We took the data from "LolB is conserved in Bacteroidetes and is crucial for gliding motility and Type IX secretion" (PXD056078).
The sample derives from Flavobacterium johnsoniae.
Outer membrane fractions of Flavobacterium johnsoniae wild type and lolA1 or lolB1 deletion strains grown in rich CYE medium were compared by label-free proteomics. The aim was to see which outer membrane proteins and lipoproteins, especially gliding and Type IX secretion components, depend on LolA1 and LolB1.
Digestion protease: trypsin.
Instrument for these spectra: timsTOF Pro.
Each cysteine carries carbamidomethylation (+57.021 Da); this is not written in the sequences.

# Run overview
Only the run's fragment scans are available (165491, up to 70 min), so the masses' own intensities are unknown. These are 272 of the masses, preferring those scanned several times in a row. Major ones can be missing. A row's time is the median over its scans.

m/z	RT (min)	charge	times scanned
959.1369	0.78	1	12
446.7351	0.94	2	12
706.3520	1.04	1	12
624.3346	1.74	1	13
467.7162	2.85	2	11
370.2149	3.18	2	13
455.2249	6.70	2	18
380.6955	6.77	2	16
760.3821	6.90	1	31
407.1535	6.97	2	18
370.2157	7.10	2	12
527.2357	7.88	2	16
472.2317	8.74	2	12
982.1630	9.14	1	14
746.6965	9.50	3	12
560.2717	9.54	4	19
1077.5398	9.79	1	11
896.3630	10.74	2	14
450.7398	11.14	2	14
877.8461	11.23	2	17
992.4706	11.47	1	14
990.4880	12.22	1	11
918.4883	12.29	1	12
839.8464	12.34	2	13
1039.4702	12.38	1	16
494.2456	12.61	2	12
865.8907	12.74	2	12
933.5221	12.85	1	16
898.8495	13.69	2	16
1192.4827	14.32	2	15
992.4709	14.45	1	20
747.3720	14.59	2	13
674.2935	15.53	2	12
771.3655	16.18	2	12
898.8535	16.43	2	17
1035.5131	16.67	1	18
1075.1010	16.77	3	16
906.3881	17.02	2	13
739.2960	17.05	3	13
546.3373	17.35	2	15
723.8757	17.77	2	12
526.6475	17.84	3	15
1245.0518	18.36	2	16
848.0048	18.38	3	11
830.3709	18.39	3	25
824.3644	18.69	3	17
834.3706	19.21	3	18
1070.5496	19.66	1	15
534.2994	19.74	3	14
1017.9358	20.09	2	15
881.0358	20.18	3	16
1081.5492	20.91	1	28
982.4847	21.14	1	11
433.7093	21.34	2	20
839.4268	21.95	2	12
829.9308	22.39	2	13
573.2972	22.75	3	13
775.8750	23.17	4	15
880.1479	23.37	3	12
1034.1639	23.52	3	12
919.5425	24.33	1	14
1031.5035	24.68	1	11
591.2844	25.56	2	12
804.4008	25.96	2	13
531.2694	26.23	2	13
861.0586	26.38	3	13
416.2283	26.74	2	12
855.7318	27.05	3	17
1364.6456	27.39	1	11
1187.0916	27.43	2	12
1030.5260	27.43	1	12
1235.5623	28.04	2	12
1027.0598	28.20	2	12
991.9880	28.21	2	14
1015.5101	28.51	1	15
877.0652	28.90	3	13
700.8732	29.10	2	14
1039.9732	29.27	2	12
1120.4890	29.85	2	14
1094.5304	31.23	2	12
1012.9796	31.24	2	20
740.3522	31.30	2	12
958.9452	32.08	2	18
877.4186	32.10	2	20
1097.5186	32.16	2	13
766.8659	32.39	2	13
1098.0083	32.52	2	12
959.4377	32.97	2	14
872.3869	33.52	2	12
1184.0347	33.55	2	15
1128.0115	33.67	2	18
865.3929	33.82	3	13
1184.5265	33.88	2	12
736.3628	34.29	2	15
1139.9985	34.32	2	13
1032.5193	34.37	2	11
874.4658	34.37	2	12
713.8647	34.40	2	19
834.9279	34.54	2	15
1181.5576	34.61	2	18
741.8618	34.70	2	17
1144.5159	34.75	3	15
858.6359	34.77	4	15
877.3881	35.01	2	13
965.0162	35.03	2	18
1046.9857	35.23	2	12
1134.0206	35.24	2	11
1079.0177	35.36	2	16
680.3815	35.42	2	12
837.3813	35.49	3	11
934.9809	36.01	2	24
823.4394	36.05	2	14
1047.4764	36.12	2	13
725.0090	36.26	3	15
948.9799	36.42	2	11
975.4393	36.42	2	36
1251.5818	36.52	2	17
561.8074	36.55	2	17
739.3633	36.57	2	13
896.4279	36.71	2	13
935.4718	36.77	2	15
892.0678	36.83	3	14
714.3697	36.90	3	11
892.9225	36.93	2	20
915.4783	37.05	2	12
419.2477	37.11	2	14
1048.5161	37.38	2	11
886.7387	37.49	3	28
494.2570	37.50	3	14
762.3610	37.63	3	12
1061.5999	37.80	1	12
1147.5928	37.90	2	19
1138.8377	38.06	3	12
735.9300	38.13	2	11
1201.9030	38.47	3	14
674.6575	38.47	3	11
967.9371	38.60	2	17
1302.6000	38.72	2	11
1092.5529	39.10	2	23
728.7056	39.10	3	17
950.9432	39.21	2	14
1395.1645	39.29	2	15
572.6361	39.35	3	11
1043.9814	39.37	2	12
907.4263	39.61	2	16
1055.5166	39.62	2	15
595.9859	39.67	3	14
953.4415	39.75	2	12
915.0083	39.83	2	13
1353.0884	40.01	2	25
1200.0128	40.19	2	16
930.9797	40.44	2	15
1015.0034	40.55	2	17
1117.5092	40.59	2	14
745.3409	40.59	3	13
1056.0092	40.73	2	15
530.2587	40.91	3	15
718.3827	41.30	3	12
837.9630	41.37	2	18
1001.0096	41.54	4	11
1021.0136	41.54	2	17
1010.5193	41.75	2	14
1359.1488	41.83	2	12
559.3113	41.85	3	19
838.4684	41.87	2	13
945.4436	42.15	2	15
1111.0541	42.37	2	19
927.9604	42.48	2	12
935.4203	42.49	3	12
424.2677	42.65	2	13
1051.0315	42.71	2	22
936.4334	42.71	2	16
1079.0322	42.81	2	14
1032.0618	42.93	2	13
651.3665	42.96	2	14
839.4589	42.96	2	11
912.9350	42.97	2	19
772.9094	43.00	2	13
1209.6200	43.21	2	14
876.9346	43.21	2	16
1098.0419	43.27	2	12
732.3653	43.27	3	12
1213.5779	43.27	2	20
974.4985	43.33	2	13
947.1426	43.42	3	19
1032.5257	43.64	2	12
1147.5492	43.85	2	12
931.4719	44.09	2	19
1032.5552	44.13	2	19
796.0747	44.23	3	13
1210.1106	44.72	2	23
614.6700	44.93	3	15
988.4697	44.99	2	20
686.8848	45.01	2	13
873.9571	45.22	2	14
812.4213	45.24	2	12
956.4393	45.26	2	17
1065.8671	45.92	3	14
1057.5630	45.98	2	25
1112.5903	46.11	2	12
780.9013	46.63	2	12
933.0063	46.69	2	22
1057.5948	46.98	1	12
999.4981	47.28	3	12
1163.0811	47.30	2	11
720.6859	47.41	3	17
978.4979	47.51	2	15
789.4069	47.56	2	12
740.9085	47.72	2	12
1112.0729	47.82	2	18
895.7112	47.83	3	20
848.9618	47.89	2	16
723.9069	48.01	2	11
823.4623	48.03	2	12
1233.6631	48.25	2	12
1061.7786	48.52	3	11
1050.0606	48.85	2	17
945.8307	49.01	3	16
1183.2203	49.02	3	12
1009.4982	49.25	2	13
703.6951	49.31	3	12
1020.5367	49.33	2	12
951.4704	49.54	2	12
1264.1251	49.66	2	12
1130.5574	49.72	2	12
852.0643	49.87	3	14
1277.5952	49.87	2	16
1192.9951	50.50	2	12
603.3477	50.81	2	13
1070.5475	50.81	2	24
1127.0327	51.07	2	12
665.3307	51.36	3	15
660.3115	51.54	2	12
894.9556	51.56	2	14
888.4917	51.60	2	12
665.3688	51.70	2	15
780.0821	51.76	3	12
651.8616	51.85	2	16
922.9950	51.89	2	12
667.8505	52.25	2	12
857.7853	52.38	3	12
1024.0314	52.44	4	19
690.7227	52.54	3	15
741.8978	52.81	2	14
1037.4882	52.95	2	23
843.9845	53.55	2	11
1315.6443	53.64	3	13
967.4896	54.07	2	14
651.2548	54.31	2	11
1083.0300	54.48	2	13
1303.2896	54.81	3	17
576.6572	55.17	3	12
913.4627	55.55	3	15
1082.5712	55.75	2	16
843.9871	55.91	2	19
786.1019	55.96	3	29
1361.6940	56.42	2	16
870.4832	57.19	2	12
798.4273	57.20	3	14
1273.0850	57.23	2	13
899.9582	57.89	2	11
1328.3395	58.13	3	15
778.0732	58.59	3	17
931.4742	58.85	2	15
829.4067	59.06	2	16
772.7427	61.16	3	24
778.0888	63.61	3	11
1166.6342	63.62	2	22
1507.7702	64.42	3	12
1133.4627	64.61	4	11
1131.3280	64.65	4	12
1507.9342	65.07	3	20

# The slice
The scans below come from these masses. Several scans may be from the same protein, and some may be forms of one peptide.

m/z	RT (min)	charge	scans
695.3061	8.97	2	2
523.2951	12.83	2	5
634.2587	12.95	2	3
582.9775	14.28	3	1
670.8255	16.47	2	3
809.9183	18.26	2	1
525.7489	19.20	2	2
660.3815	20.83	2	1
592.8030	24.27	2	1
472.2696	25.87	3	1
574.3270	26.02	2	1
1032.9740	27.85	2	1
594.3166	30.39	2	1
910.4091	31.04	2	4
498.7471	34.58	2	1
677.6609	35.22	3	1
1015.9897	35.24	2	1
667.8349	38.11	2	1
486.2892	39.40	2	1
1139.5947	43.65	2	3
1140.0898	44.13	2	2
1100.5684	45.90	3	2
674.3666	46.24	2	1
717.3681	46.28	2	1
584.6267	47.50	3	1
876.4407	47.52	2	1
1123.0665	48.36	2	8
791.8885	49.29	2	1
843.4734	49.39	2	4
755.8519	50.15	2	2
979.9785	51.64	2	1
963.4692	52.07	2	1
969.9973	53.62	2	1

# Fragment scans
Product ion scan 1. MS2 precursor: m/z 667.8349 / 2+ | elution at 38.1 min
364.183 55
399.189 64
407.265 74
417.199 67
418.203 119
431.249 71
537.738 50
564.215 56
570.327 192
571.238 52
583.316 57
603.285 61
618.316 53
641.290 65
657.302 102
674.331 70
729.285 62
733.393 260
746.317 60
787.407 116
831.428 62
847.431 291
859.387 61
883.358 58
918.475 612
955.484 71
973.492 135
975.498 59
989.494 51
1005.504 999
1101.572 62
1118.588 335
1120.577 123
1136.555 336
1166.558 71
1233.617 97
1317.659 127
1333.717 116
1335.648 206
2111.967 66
Explained peaks: 399.189 -> b4-H2O, 407.265 -> y3, 417.199 -> b4, 570.327 -> y4, 733.393 -> y5, 847.431 -> y6, 918.475 -> y7, 1005.504 -> y8, 1101.572 -> y9-NH3, 1118.588 -> y9, 1233.617 -> y10
Matches:
1) TDISANYYFIK (confidence 99%)

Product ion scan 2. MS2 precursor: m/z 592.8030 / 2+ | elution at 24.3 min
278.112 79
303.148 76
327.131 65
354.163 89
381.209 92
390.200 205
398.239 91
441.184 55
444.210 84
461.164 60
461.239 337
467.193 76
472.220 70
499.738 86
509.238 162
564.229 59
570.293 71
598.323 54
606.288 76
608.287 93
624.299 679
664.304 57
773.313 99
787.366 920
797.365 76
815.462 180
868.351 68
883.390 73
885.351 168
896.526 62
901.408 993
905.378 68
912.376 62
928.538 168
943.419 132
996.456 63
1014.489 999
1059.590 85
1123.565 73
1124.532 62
Explained peaks: 278.112 -> internal NY, 381.209 -> b4-NH3, 390.200 -> y3, 398.239 -> b4, 444.210 -> y4-NH3, 461.239 -> y4, 606.288 -> y5-H2O, 624.299 -> y5, 787.366 -> y6, 883.390 -> y7-H2O, 901.408 -> y7, 1014.489 -> y8
Matches:
1) AVLNYYANEK (confidence 99%)

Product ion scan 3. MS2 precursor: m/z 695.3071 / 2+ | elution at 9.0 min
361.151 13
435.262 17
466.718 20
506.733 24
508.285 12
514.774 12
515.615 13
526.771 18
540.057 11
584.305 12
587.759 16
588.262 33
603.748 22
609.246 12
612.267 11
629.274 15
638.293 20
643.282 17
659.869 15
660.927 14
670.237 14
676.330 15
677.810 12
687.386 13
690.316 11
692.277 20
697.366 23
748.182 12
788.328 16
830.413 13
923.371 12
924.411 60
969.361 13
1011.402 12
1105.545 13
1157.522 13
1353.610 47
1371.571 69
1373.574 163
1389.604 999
Explained peaks: 361.151 -> b3-H2O, 587.759 -> y9^2, 629.274 -> y10-H2O^2, 638.293 -> y10^2, 924.411 -> y7, 1389.604 -> precursor
Matches:
1) NTYSDDKNYNR (confidence 90%)

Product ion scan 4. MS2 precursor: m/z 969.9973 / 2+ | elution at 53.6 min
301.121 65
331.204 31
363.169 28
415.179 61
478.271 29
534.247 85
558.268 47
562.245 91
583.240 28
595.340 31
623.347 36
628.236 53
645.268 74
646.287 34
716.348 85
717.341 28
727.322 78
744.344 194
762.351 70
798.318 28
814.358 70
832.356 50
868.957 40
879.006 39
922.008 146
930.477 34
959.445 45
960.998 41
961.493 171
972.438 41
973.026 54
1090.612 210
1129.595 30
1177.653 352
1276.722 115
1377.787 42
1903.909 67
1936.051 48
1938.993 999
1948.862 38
Explained peaks: 331.204 -> y3, 363.169 -> internal NFT, 415.179 -> b3, 478.271 -> y4, 534.247 -> a4, 562.245 -> b4, 645.268 -> b5-H2O, 744.344 -> b6-H2O, 762.351 -> b6, 832.356 -> b7-NH3, 960.998 -> precursor-H2O^2, 961.493 -> precursor-NH3^2, 1090.612 -> y10, 1177.653 -> y11, 1276.722 -> y12, 1377.787 -> y13
Matches:
1) WNNFTVSPSLTTIFSPK (confidence 90%)

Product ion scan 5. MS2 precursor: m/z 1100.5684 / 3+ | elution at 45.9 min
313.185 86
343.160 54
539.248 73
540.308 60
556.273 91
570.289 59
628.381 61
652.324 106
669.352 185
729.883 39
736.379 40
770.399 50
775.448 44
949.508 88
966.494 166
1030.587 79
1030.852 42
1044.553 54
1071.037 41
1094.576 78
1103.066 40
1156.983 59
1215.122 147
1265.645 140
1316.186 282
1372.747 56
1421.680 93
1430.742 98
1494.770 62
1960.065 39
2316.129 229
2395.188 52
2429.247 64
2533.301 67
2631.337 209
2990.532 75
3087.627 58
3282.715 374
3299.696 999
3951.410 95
Explained peaks: 313.185 -> b3, 343.160 -> internal NVE, 539.248 -> b5-NH3, 540.308 -> y5-NH3, 556.273 -> b5, 628.381 -> y6, 652.324 -> b6-NH3, 669.352 -> b6, 729.883 -> y14^2, 770.399 -> b7, 775.448 -> y7, 1030.587 -> y10, 1094.576 -> precursor-H2O^3, 1215.122 -> y23^2, 1265.645 -> y24^2, 1316.186 -> y25^2, 2316.129 -> y22, 2429.247 -> y23, 2631.337 -> y25, 3299.696 -> precursor
Matches:
1) VNVENLTTIDNNSQSVINANEAAIFANAKPK (confidence 90%)

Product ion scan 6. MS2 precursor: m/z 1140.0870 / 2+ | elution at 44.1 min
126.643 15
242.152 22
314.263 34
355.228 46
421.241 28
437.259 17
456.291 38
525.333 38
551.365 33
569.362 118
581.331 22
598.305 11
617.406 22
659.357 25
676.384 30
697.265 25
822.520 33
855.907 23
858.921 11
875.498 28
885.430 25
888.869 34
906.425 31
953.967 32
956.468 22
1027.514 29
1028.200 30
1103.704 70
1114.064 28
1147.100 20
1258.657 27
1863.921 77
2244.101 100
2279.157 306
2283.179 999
Explained peaks: 355.228 -> b3, 437.259 -> y3, 551.365 -> b5-H2O, 569.362 -> b5, 822.520 -> b8, 855.907 -> y16^2, 885.430 -> y7, 906.425 -> y17^2, 953.967 -> y18-H2O^2, 956.468 -> y8, 2279.157 -> precursor
Matches:
1) LLQLTPGVQNSGDAN(+0.98)GYLYVR (confidence 70%)
2) another sequence or form (confidence 30%)

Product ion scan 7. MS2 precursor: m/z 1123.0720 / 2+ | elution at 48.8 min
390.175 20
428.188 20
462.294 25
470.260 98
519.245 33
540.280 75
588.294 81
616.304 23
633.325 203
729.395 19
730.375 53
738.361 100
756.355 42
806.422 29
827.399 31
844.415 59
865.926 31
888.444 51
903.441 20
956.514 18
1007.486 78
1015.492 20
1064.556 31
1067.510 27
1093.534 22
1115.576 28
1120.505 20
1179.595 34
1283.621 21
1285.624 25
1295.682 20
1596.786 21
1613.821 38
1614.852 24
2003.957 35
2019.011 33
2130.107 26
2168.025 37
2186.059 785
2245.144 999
Explained peaks: 462.294 -> y4, 470.260 -> b4, 633.325 -> b5, 730.375 -> b6, 806.422 -> y7, 888.444 -> y15^2, 1295.682 -> y11, 2245.144 -> precursor
Matches:
1) NLLEYPYGITQFNETTTLK (confidence 90%)

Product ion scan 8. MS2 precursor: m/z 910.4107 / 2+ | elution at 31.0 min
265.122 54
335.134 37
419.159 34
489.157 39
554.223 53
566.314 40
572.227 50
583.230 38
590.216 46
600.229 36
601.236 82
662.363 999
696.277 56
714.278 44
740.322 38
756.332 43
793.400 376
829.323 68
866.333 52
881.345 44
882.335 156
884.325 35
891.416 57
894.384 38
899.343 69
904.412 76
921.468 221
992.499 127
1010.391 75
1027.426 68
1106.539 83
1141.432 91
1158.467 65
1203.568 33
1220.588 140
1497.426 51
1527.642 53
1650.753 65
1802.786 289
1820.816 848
Explained peaks: 265.122 -> a2, 335.134 -> internal GYN, 419.159 -> b4-H2O, 600.229 -> b5, 662.363 -> y5, 714.278 -> b6, 793.400 -> y6, 881.345 -> b8-H2O, 882.335 -> b8-NH3, 899.343 -> b8, 921.468 -> y7, 992.499 -> y8, 1010.391 -> b9-NH3, 1027.426 -> b9, 1106.539 -> y9, 1141.432 -> b10-NH3, 1158.467 -> b10, 1203.568 -> y10-NH3, 1220.588 -> y10
Matches:
1) EYSGYNNAQMPNYIR (confidence 90%)

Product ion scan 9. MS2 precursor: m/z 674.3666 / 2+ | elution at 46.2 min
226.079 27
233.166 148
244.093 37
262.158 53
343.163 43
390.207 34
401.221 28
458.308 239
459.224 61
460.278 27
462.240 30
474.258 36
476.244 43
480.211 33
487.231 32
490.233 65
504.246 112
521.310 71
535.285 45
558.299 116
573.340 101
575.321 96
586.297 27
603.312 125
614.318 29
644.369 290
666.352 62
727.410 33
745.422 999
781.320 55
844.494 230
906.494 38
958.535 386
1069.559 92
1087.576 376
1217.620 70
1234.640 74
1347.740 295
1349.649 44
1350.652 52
Explained peaks: 233.166 -> a2, 244.093 -> internal EN, 343.163 -> internal ENV, 390.207 -> b3, 458.308 -> y4, 490.233 -> internal FENV, 504.246 -> b4, 535.285 -> y10-H2O^2, 573.340 -> y5, 575.321 -> a5, 586.297 -> b5-NH3, 603.312 -> b5, 644.369 -> y6, 727.410 -> y7-H2O, 745.422 -> y7, 844.494 -> y8, 958.535 -> y9, 1069.559 -> y10-H2O, 1087.576 -> y10, 1217.620 -> y11-NH3, 1234.640 -> y11
Matches:
1) LFENVTADLGLR (confidence 99%)

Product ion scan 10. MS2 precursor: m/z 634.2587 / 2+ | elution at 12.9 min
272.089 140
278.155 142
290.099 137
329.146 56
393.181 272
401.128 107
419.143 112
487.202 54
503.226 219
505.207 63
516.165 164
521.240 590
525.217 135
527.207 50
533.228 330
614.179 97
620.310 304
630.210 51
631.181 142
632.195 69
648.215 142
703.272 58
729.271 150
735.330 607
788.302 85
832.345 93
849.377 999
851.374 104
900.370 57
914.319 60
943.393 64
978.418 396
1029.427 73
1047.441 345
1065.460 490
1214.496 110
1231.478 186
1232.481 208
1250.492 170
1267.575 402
Explained peaks: 272.089 -> b3-H2O, 278.155 -> y2, 290.099 -> b3, 329.146 -> internal NDV, 393.181 -> y3, 401.128 -> b4-H2O, 419.143 -> b4, 503.226 -> y4-H2O, 516.165 -> b5-NH3, 521.240 -> y4, 533.228 -> y9^2, 620.310 -> y5, 630.210 -> b6-H2O, 631.181 -> b6-NH3, 648.215 -> b6, 729.271 -> b7-H2O, 735.330 -> y6, 832.345 -> y7-NH3, 849.377 -> y7, 978.418 -> y8, 1047.441 -> y9-H2O, 1065.460 -> y9
Matches:
1) SDSENDVQDMK (confidence 99%)

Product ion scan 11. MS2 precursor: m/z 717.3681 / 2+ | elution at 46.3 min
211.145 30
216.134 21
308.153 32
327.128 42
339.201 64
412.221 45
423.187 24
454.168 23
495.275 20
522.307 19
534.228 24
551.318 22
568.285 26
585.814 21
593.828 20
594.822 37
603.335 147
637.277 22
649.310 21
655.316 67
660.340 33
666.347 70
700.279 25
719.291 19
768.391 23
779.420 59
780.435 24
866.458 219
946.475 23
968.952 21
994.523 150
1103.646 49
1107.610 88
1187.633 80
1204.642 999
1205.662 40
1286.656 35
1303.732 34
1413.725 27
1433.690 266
Explained peaks: 211.145 -> internal PL, 216.134 -> y2-H2O, 327.128 -> b3, 339.201 -> internal PLQ, 423.187 -> b4-NH3, 551.318 -> y5, 593.828 -> y11-H2O^2, 649.310 -> y6-NH3, 655.316 -> b6, 660.340 -> y12^2, 666.347 -> y6, 768.391 -> b7, 779.420 -> y7, 866.458 -> y8, 994.523 -> y9, 1107.610 -> y10, 1187.633 -> y11-NH3, 1204.642 -> y11
Matches:
1) NDPLQSLDFGLSK (confidence 99%)

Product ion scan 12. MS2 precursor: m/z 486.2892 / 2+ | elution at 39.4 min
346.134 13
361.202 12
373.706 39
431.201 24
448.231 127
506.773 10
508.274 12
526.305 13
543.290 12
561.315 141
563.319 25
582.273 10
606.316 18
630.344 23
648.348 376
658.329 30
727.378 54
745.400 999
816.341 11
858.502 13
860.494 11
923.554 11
Explained peaks: 361.202 -> y2, 431.201 -> y3-NH3, 448.231 -> y3, 561.315 -> y4, 648.348 -> y5, 745.400 -> y6
Matches:
1) ILPSISWR (confidence 99%)

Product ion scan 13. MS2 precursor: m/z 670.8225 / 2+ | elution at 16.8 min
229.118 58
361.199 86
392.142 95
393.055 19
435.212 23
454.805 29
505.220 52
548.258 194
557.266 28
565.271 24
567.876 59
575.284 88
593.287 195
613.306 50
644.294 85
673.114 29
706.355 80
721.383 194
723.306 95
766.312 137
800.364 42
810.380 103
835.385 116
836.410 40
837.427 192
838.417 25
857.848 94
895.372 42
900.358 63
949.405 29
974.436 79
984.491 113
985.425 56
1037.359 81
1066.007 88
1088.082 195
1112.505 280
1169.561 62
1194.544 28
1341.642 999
Explained peaks: 229.118 -> b2, 361.199 -> y7^2, 392.142 -> internal EFD, 505.220 -> b4, 548.258 -> y10-NH3^2, 575.284 -> y6-H2O, 593.287 -> y6, 613.306 -> y11^2, 721.383 -> y7, 835.385 -> b7, 836.410 -> y8, 1112.505 -> y10, 1194.544 -> b11
Matches:
1) DIEFDKSSSNAK (confidence 99%)

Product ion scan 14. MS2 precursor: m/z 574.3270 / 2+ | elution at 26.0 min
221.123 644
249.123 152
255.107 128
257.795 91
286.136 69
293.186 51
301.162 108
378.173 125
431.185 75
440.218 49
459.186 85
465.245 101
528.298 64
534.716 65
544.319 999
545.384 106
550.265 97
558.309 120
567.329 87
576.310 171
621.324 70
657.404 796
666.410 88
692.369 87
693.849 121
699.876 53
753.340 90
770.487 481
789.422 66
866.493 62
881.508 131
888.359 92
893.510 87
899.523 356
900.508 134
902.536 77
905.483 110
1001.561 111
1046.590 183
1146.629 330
Explained peaks: 249.123 -> b2, 301.162 -> internal SGR, 378.173 -> b3, 544.319 -> y5, 657.404 -> y6, 770.487 -> y7, 881.508 -> y8-H2O, 899.523 -> y8, 1001.561 -> b9, 1046.590 -> y9
Matches:
1) TFEIISGRPK (confidence 99%)

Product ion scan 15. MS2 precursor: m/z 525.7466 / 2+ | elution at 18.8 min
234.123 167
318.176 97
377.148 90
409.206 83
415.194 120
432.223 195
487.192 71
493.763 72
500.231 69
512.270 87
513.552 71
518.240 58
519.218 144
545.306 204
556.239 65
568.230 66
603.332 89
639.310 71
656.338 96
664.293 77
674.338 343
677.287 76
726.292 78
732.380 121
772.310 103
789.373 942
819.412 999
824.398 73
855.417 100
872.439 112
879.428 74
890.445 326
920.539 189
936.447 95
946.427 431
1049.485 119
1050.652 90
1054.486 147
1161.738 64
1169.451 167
Explained peaks: 234.123 -> a2, 318.176 -> y3, 377.148 -> b3, 415.194 -> y4-NH3, 432.223 -> y4, 545.306 -> y5, 656.338 -> y6-H2O, 674.338 -> y6, 789.373 -> y7, 936.447 -> y8
Matches:
1) NFDELNNGK (confidence 99%)

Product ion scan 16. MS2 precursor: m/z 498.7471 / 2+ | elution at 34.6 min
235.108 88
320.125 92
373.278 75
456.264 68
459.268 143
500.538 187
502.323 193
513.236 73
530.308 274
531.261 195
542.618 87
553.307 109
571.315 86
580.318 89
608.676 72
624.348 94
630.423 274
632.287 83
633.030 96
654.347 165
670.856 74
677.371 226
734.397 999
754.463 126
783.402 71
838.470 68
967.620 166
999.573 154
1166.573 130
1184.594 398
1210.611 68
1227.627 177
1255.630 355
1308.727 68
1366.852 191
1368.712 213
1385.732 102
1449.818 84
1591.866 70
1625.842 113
Explained peaks: 235.108 -> a2, 320.125 -> b3, 459.268 -> y4, 530.308 -> y5, 677.371 -> y6, 734.397 -> y7
Matches:
1) DFGFANAVR (confidence 99%)

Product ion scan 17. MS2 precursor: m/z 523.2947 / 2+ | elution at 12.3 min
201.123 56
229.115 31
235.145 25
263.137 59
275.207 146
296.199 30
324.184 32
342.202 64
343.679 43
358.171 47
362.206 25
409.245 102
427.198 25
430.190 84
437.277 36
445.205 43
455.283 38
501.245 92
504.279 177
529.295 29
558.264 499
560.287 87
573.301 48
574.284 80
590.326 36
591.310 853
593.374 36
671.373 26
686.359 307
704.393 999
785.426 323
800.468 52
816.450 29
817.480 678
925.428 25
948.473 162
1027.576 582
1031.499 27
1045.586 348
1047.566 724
Explained peaks: 201.123 -> a2, 229.115 -> b2, 275.207 -> y2, 342.202 -> b3, 358.171 -> internal NDK, 409.245 -> y7^2, 430.190 -> internal ISND, 437.277 -> b4-H2O, 445.205 -> internal SNDK, 455.283 -> b4, 504.279 -> y4, 573.301 -> y5-H2O, 574.284 -> y5-NH3, 591.310 -> y5, 704.393 -> y6, 817.480 -> y7, 1045.586 -> precursor
Matches:
1) EVIISNDKK (confidence 99%)

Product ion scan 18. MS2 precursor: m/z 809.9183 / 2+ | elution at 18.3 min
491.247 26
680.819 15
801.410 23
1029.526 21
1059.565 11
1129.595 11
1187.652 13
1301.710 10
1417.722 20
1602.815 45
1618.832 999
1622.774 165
Explained peaks: 491.247 -> y4, 801.410 -> precursor-NH3^2, 1029.526 -> b9, 1059.565 -> y9, 1187.652 -> y10, 1301.710 -> y11, 1618.832 -> precursor
Matches:
1) TTDNKNEILVTQDK (confidence 90%)

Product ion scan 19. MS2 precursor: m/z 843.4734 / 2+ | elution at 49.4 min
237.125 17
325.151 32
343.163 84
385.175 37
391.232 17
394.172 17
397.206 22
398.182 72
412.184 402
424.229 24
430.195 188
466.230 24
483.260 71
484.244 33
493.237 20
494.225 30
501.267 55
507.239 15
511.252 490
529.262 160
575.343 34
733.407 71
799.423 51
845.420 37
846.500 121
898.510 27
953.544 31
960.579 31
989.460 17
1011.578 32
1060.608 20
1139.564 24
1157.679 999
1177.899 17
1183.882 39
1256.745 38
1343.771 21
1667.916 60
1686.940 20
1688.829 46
Explained peaks: 325.151 -> b3-H2O, 343.163 -> b3, 412.184 -> b4-H2O, 430.195 -> b4, 501.267 -> a5, 511.252 -> b5-H2O, 529.262 -> b5, 575.343 -> y5, 733.407 -> y7, 846.500 -> y8, 953.544 -> b9, 1060.608 -> y10, 1157.679 -> y11, 1256.745 -> y12, 1343.771 -> y13
Matches:
1) DLNSVPTLLGTTDVIK (confidence 90%)

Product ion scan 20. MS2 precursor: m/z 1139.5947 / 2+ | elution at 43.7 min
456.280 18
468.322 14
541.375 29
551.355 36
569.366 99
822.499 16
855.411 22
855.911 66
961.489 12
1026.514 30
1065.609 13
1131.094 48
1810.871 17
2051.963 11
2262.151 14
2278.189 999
Explained peaks: 468.322 -> b4, 541.375 -> a5, 551.355 -> b5-H2O, 569.366 -> b5, 822.499 -> b8, 855.411 -> y16^2, 1026.514 -> y19^2, 1131.094 -> precursor-NH3^2, 1810.871 -> y17, 2278.189 -> precursor
Matches:
1) LLQLTPGVQNSGDANGYLYVR (confidence 60%)
2) another sequence or form (confidence 40%)

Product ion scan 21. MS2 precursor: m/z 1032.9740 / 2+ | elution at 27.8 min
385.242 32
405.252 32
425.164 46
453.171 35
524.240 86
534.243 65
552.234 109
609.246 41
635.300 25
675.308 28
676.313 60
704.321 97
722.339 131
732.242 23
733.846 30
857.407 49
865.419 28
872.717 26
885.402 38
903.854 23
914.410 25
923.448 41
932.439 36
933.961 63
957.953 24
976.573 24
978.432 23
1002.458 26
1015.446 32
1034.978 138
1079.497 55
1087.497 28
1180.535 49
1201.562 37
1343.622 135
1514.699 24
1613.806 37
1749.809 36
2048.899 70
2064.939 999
Explained peaks: 534.243 -> y5, 552.234 -> b5, 609.246 -> b6, 635.300 -> y6, 704.321 -> b7-H2O, 722.339 -> b7, 857.407 -> a8, 885.402 -> b8, 978.432 -> y9, 1079.497 -> y10, 1087.497 -> b10, 1180.535 -> y11, 1343.622 -> y12, 2064.939 -> precursor
Matches:
1) SSDYVGLYTTNQTTTDNGK (confidence 90%)

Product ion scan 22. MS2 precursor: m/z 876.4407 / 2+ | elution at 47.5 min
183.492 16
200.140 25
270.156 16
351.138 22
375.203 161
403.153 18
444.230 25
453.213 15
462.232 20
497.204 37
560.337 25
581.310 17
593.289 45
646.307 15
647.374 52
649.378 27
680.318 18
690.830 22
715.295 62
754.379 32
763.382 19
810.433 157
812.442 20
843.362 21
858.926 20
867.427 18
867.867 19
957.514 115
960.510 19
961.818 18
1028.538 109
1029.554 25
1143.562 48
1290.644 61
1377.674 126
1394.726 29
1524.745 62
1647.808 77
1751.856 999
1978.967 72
Explained peaks: 200.140 -> a2, 375.203 -> b3, 444.230 -> b4-H2O, 462.232 -> b4, 497.204 -> internal FSFD, 560.337 -> y5, 647.374 -> y6, 810.433 -> y7, 867.427 -> precursor-H2O^2, 957.514 -> y8, 1028.538 -> y9, 1143.562 -> y10, 1290.644 -> y11, 1377.674 -> y12, 1524.745 -> y13, 1751.856 -> precursor
Matches:
1) NLFSFDAFYSGDKLK (confidence 99%)

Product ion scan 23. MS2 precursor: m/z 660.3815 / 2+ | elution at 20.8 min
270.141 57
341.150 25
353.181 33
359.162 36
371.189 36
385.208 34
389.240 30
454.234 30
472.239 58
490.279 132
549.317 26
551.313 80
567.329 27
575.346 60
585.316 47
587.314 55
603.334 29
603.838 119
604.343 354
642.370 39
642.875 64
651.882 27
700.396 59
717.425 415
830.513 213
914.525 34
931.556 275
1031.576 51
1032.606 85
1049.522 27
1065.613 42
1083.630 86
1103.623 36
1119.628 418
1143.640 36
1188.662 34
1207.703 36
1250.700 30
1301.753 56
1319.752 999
Explained peaks: 371.189 -> b4-H2O, 472.239 -> b5-H2O, 551.313 -> y10-H2O^2, 587.314 -> y5-NH3, 603.334 -> b6, 603.838 -> y11^2, 604.343 -> y5, 700.396 -> y6-NH3, 717.425 -> y6, 830.513 -> y7, 914.525 -> y8-NH3, 931.556 -> y8, 1032.606 -> y9, 1119.628 -> y10, 1188.662 -> y11-H2O, 1319.752 -> precursor
Matches:
1) LSSTTLLNTNKK (confidence 99%)

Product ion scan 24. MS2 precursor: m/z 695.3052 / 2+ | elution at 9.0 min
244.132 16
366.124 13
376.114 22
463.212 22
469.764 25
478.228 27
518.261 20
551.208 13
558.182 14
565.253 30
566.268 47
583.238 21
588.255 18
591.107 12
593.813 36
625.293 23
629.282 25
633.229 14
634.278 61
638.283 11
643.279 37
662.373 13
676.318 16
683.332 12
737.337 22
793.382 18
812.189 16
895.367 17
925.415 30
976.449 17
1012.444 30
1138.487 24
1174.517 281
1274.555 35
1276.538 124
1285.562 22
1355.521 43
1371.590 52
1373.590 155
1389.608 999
Explained peaks: 566.268 -> y4, 629.282 -> y10-H2O^2, 638.283 -> y10^2, 1174.517 -> y9, 1389.608 -> precursor
Matches:
1) NTYSDDKNYNR (confidence 90%)

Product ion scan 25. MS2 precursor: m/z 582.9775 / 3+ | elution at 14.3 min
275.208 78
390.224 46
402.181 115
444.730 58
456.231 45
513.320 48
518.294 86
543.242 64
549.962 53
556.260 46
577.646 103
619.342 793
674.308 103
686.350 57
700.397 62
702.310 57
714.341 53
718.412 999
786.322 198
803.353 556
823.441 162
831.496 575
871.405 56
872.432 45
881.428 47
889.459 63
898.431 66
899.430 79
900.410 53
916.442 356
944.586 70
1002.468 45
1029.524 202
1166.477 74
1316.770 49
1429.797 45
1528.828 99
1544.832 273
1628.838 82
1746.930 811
Compared with scan 18, the neutral mass is about 128.09 Da heavier. The peaks in common include scan 18's b9. Shifted by that mass: scan 18's y4 to 619.342 (y5 here), y11 to 1429.797 (y12 here).
Explained peaks: 275.208 -> y2, 402.181 -> b7^2, 518.294 -> y4, 543.242 -> b5-NH3, 619.342 -> y5, 674.308 -> b6, 700.397 -> y6-H2O, 718.412 -> y6, 786.322 -> b7-NH3, 803.353 -> b7, 823.441 -> y14^2, 831.496 -> y7, 898.431 -> b8-H2O, 916.442 -> b8, 944.586 -> y8, 1029.524 -> b9, 1429.797 -> y12, 1544.832 -> y13, 1628.838 -> y14-NH3, 1746.930 -> precursor
Matches:
1) TTDNKNEILVTQDKK (confidence 99%)

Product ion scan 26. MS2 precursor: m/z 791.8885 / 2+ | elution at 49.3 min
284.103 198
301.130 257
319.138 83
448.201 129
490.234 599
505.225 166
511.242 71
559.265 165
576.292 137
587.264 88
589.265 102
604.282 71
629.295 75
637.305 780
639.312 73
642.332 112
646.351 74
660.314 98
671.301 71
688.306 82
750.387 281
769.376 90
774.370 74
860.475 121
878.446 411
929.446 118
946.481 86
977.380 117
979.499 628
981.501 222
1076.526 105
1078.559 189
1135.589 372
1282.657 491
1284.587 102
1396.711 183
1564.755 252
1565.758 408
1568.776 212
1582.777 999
Explained peaks: 284.103 -> b2-NH3, 301.130 -> b2, 319.138 -> internal NFG, 448.201 -> b3, 490.234 -> y5, 505.225 -> b4, 576.292 -> a5, 587.264 -> b5-NH3, 604.282 -> b5, 637.305 -> y6, 688.306 -> b6-NH3, 750.387 -> y7, 878.446 -> y8, 929.446 -> b8-NH3, 946.481 -> b8, 979.499 -> y9, 1076.526 -> b9-NH3, 1078.559 -> y10, 1135.589 -> y11, 1282.657 -> y12, 1396.711 -> y13, 1582.777 -> precursor
Matches:
1) WNFGVTQIFGSGNR (confidence 99%)

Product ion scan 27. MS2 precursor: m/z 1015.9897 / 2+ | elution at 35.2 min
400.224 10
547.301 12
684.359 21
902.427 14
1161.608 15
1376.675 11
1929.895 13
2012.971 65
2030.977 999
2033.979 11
Explained peaks: 547.301 -> y4, 684.359 -> y5, 902.427 -> y15^2, 1376.675 -> y12, 2030.977 -> precursor
Matches:
1) INYYTSGANSYLHFQPR (confidence 90%)

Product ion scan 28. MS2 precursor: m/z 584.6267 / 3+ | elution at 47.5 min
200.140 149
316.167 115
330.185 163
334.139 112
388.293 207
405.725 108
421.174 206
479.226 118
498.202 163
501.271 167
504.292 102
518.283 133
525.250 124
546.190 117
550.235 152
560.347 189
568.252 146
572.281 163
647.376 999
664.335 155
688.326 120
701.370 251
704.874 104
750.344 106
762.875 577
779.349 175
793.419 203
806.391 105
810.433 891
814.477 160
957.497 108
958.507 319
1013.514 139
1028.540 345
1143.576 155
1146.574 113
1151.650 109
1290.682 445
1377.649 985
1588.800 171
Same neutral mass as scan 22, at another charge and at about the same time. Shared peaks include that scan's y5, y6, y7, y8, y9, y10 and y12.
Explained peaks: 200.140 -> a2, 334.139 -> internal FDA, 388.293 -> y3, 405.725 -> y7^2, 421.174 -> internal SFDA, 560.347 -> y5, 572.281 -> y10^2, 647.376 -> y6, 762.875 -> y13^2, 793.419 -> y7-NH3, 810.433 -> y7, 957.497 -> y8, 1028.540 -> y9, 1143.576 -> y10, 1377.649 -> y12
Matches:
1) NLFSFDAFYSGDKLK (confidence 99%)

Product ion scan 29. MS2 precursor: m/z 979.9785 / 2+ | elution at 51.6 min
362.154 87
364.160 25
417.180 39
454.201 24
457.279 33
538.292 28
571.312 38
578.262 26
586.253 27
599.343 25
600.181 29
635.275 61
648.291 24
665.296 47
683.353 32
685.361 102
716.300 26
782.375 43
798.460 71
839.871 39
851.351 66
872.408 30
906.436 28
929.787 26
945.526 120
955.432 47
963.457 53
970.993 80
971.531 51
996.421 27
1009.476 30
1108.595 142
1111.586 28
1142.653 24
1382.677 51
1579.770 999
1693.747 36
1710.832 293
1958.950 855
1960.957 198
Explained peaks: 362.154 -> b3-H2O, 417.180 -> internal MPTS, 457.279 -> y4, 571.312 -> y5, 578.262 -> b5, 665.296 -> b6, 685.361 -> y6, 798.460 -> y7, 906.436 -> y15^2, 945.526 -> y8, 996.421 -> b8-H2O, 1108.595 -> y9, 1579.770 -> y13, 1710.832 -> y14, 1958.950 -> precursor
Matches:
1) FTMPTSWYFINNNPVK (confidence 99%)

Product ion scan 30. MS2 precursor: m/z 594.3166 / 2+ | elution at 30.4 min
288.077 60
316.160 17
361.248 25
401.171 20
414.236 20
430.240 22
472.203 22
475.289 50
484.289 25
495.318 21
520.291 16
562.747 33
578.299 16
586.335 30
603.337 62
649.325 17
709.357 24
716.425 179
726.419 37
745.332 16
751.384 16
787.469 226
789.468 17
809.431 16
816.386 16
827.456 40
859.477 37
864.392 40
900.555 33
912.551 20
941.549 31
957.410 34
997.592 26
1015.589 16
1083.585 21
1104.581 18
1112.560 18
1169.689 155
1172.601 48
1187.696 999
Explained peaks: 288.077 -> b3, 401.171 -> b4, 414.236 -> internal ALQT, 472.203 -> b5, 475.289 -> y4, 603.337 -> y5, 716.425 -> y6, 787.469 -> y7, 900.555 -> y8, 1015.589 -> y9
Matches:
1) DGDLALQTNLK (confidence 99%)

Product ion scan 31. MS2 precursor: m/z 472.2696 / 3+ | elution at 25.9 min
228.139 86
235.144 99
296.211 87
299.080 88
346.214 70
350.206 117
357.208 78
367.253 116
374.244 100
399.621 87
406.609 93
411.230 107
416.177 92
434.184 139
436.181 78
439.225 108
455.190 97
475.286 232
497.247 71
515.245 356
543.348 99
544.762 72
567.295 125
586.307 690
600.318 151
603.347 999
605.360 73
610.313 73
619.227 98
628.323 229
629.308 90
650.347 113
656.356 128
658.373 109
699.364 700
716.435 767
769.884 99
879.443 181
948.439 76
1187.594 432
Relative to scan 30, the neutral mass is about 227.17 Da heavier. Recurring here: scan 30's y4, y5 and y6. Moved by the same mass: scan 30's b3 to 515.245 (b5 here), b5 to 699.364 (b7 here).
Explained peaks: 350.206 -> y6-NH3^2, 357.208 -> y3-NH3, 374.244 -> y3, 416.177 -> internal KDGD, 475.286 -> y4, 515.245 -> b5, 603.347 -> y5, 610.313 -> b6-H2O, 628.323 -> b6, 658.373 -> y12^2, 699.364 -> b7, 716.435 -> y6
Matches:
1) VKDGDLALQTNLK (confidence 99%)

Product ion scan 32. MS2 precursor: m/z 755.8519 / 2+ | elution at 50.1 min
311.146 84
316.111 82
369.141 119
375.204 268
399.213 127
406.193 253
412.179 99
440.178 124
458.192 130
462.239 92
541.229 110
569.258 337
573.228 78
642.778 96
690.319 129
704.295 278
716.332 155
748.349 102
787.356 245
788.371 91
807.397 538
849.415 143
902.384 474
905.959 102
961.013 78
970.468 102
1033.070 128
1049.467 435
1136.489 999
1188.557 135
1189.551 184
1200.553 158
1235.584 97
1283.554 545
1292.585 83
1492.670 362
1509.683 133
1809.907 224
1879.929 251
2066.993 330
Compared with scan 28, the neutral mass is about 241.17 Da lighter. Shifted by that mass: scan 28's y7 to 569.258 (y5 here), y8 to 716.332 (y6 here), y9 to 787.356 (y7 here), y12 to 1136.489 (y10 here).
Explained peaks: 375.204 -> b3, 406.193 -> y4, 462.239 -> b4, 569.258 -> y5, 690.319 -> y12-NH3^2, 716.332 -> y6, 787.356 -> y7, 902.384 -> y8, 1049.467 -> y9, 1136.489 -> y10, 1283.554 -> y11
Matches:
1) NLFSFDAFYSGDK (confidence 99%)

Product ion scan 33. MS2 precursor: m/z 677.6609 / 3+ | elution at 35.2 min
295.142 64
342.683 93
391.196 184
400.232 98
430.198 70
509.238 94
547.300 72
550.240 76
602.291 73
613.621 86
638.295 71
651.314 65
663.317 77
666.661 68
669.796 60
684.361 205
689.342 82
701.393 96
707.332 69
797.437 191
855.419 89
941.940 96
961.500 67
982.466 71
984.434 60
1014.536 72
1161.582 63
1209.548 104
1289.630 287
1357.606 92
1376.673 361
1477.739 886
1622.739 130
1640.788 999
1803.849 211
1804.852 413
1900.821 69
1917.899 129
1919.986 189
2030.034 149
The same neutral mass as scan 27, in a different charge state and at about the same time. Recurring here: scan 27's y4, y5 and y12.
Explained peaks: 342.683 -> y5^2, 391.196 -> b3, 400.232 -> y3, 547.300 -> y4, 684.361 -> y5, 797.437 -> y6, 984.434 -> b9, 1161.582 -> y9, 1289.630 -> y11, 1376.673 -> y12, 1477.739 -> y13, 1640.788 -> y14, 1803.849 -> y15, 1804.852 -> y15 13C, 1917.899 -> y16
Matches:
1) INYYTSGANSYLHFQPR (confidence 99%)

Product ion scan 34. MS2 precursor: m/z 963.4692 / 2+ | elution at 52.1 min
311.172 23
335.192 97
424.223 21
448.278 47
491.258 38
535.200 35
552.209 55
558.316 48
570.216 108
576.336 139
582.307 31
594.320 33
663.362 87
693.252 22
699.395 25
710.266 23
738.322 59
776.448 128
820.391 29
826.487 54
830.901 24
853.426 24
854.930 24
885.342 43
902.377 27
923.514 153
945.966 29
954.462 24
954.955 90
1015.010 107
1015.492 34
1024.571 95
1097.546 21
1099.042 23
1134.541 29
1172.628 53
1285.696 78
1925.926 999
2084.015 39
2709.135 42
Explained peaks: 335.192 -> y3, 448.278 -> y4, 552.209 -> b5-H2O, 558.316 -> y5-H2O, 570.216 -> b5, 576.336 -> y5, 663.362 -> y6, 776.448 -> y7, 853.426 -> y15^2, 885.342 -> b8-NH3, 902.377 -> b8, 923.514 -> y8, 954.462 -> precursor-H2O^2, 954.955 -> precursor-NH3^2, 1024.571 -> y9, 1285.696 -> y11, 1925.926 -> precursor
Matches:
1) YGFSDANFTFLSQISTK (confidence 99%)

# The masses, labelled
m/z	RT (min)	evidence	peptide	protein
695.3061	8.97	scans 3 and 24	NTYSDDKNYNR	TonB-dependent receptor (A5FBD0)
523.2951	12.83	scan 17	EVIISNDKK	TonB-dependent receptor (A5FJ96)
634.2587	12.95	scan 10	SDSENDVQDMK	TonB-dependent receptor (A5FJ96)
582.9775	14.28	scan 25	TTDNKNEILVTQDKK	TonB-dependent receptor (A5FJ96)
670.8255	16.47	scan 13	DIEFDKSSSNAK	TonB-dependent receptor (A5FJ96)
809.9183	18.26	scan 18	TTDNKNEILVTQDK	TonB-dependent receptor (A5FJ96)
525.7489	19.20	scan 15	NFDELNNGK	TonB-dependent receptor (A5FJ96)
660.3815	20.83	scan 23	LSSTTLLNTNKK	TonB-dependent receptor (A5FJ96)
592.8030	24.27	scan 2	AVLNYYANEK	TonB-dependent receptor (A5FJ96)
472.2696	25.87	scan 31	VKDGDLALQTNLK	TonB-dependent receptor (A5FJ96)
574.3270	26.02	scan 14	TFEIISGRPK	TonB-dependent receptor (A5FBD0)
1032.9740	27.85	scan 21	SSDYVGLYTTNQTTTDNGK	TonB-dependent receptor (A5FBD0)
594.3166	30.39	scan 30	DGDLALQTNLK	TonB-dependent receptor (A5FJ96)
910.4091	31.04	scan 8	EYSGYNNAQMPNYIR	TonB-dependent receptor (A5FJ96)
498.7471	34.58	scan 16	DFGFANAVR	TonB-dependent receptor (A5FJ96)
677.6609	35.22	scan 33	INYYTSGANSYLHFQPR	TonB-dependent receptor (A5FJ96)
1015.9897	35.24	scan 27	INYYTSGANSYLHFQPR	TonB-dependent receptor (A5FJ96)
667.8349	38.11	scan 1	TDISANYYFIK	TonB-dependent receptor (A5FJ96)
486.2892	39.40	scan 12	ILPSISWR	TonB-dependent receptor (A5FJ96)
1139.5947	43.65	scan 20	LLQLTPGVQNSGDANGYLYVR (uncertain)	TonB-dependent receptor (A5FJ96), if the peptide is right
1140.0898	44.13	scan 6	LLQLTPGVQNSGDAN(+0.98)GYLYVR (uncertain)	TonB-dependent receptor (A5FJ96), if the peptide is right
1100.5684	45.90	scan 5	VNVENLTTIDNNSQSVINANEAAIFANAKPK	TonB-dependent receptor (A5FJ96)
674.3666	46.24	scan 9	LFENVTADLGLR	TonB-dependent receptor (A5FJ96)
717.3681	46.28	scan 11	NDPLQSLDFGLSK	TonB-dependent receptor (A5FBD0)
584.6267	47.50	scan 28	NLFSFDAFYSGDKLK	TonB-dependent receptor (A5FJ96)
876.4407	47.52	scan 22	NLFSFDAFYSGDKLK	TonB-dependent receptor (A5FJ96)
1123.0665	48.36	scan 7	NLLEYPYGITQFNETTTLK	TonB-dependent receptor (A5FJ96)
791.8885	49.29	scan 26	WNFGVTQIFGSGNR	TonB-dependent receptor (A5FJ96)
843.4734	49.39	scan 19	DLNSVPTLLGTTDVIK	TonB-dependent receptor (A5FJ96)
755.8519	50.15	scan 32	NLFSFDAFYSGDK	TonB-dependent receptor (A5FJ96)
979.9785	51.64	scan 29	FTMPTSWYFINNNPVK	TonB-dependent receptor (A5FJ96)
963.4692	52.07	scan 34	YGFSDANFTFLSQISTK	TonB-dependent receptor (A5FJ96)
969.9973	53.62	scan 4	WNNFTVSPSLTTIFSPK	TonB-dependent receptor (A5FJ96)

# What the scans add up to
- Scans 1, 2, 4, 5, 7, 8, 9, 10, 12, 13, 15, 16, 17, 18, 19, 22, 23, 25, 26, 27, 28, 29, 30, 31, 32, 33 and 34: 25 peptides of TonB-dependent receptor (Fjoh_1696, A5FJ96). These scans cover residues 106-114, 131-146, 203-214, 219-230, 279-351, 384-392, 416-485, 554-572, 610-618, 642-697, 727-741 and 746-753 of its 756 residues. Scans 6 and 20 may belong here too.
- Scans 3, 11, 14, 21 and 24: 4 peptides of TonB-dependent receptor (Fjoh_4493, A5FBD0). These scans cover residues 88-97, 268-286, 515-525 and 710-722 of its 791 residues.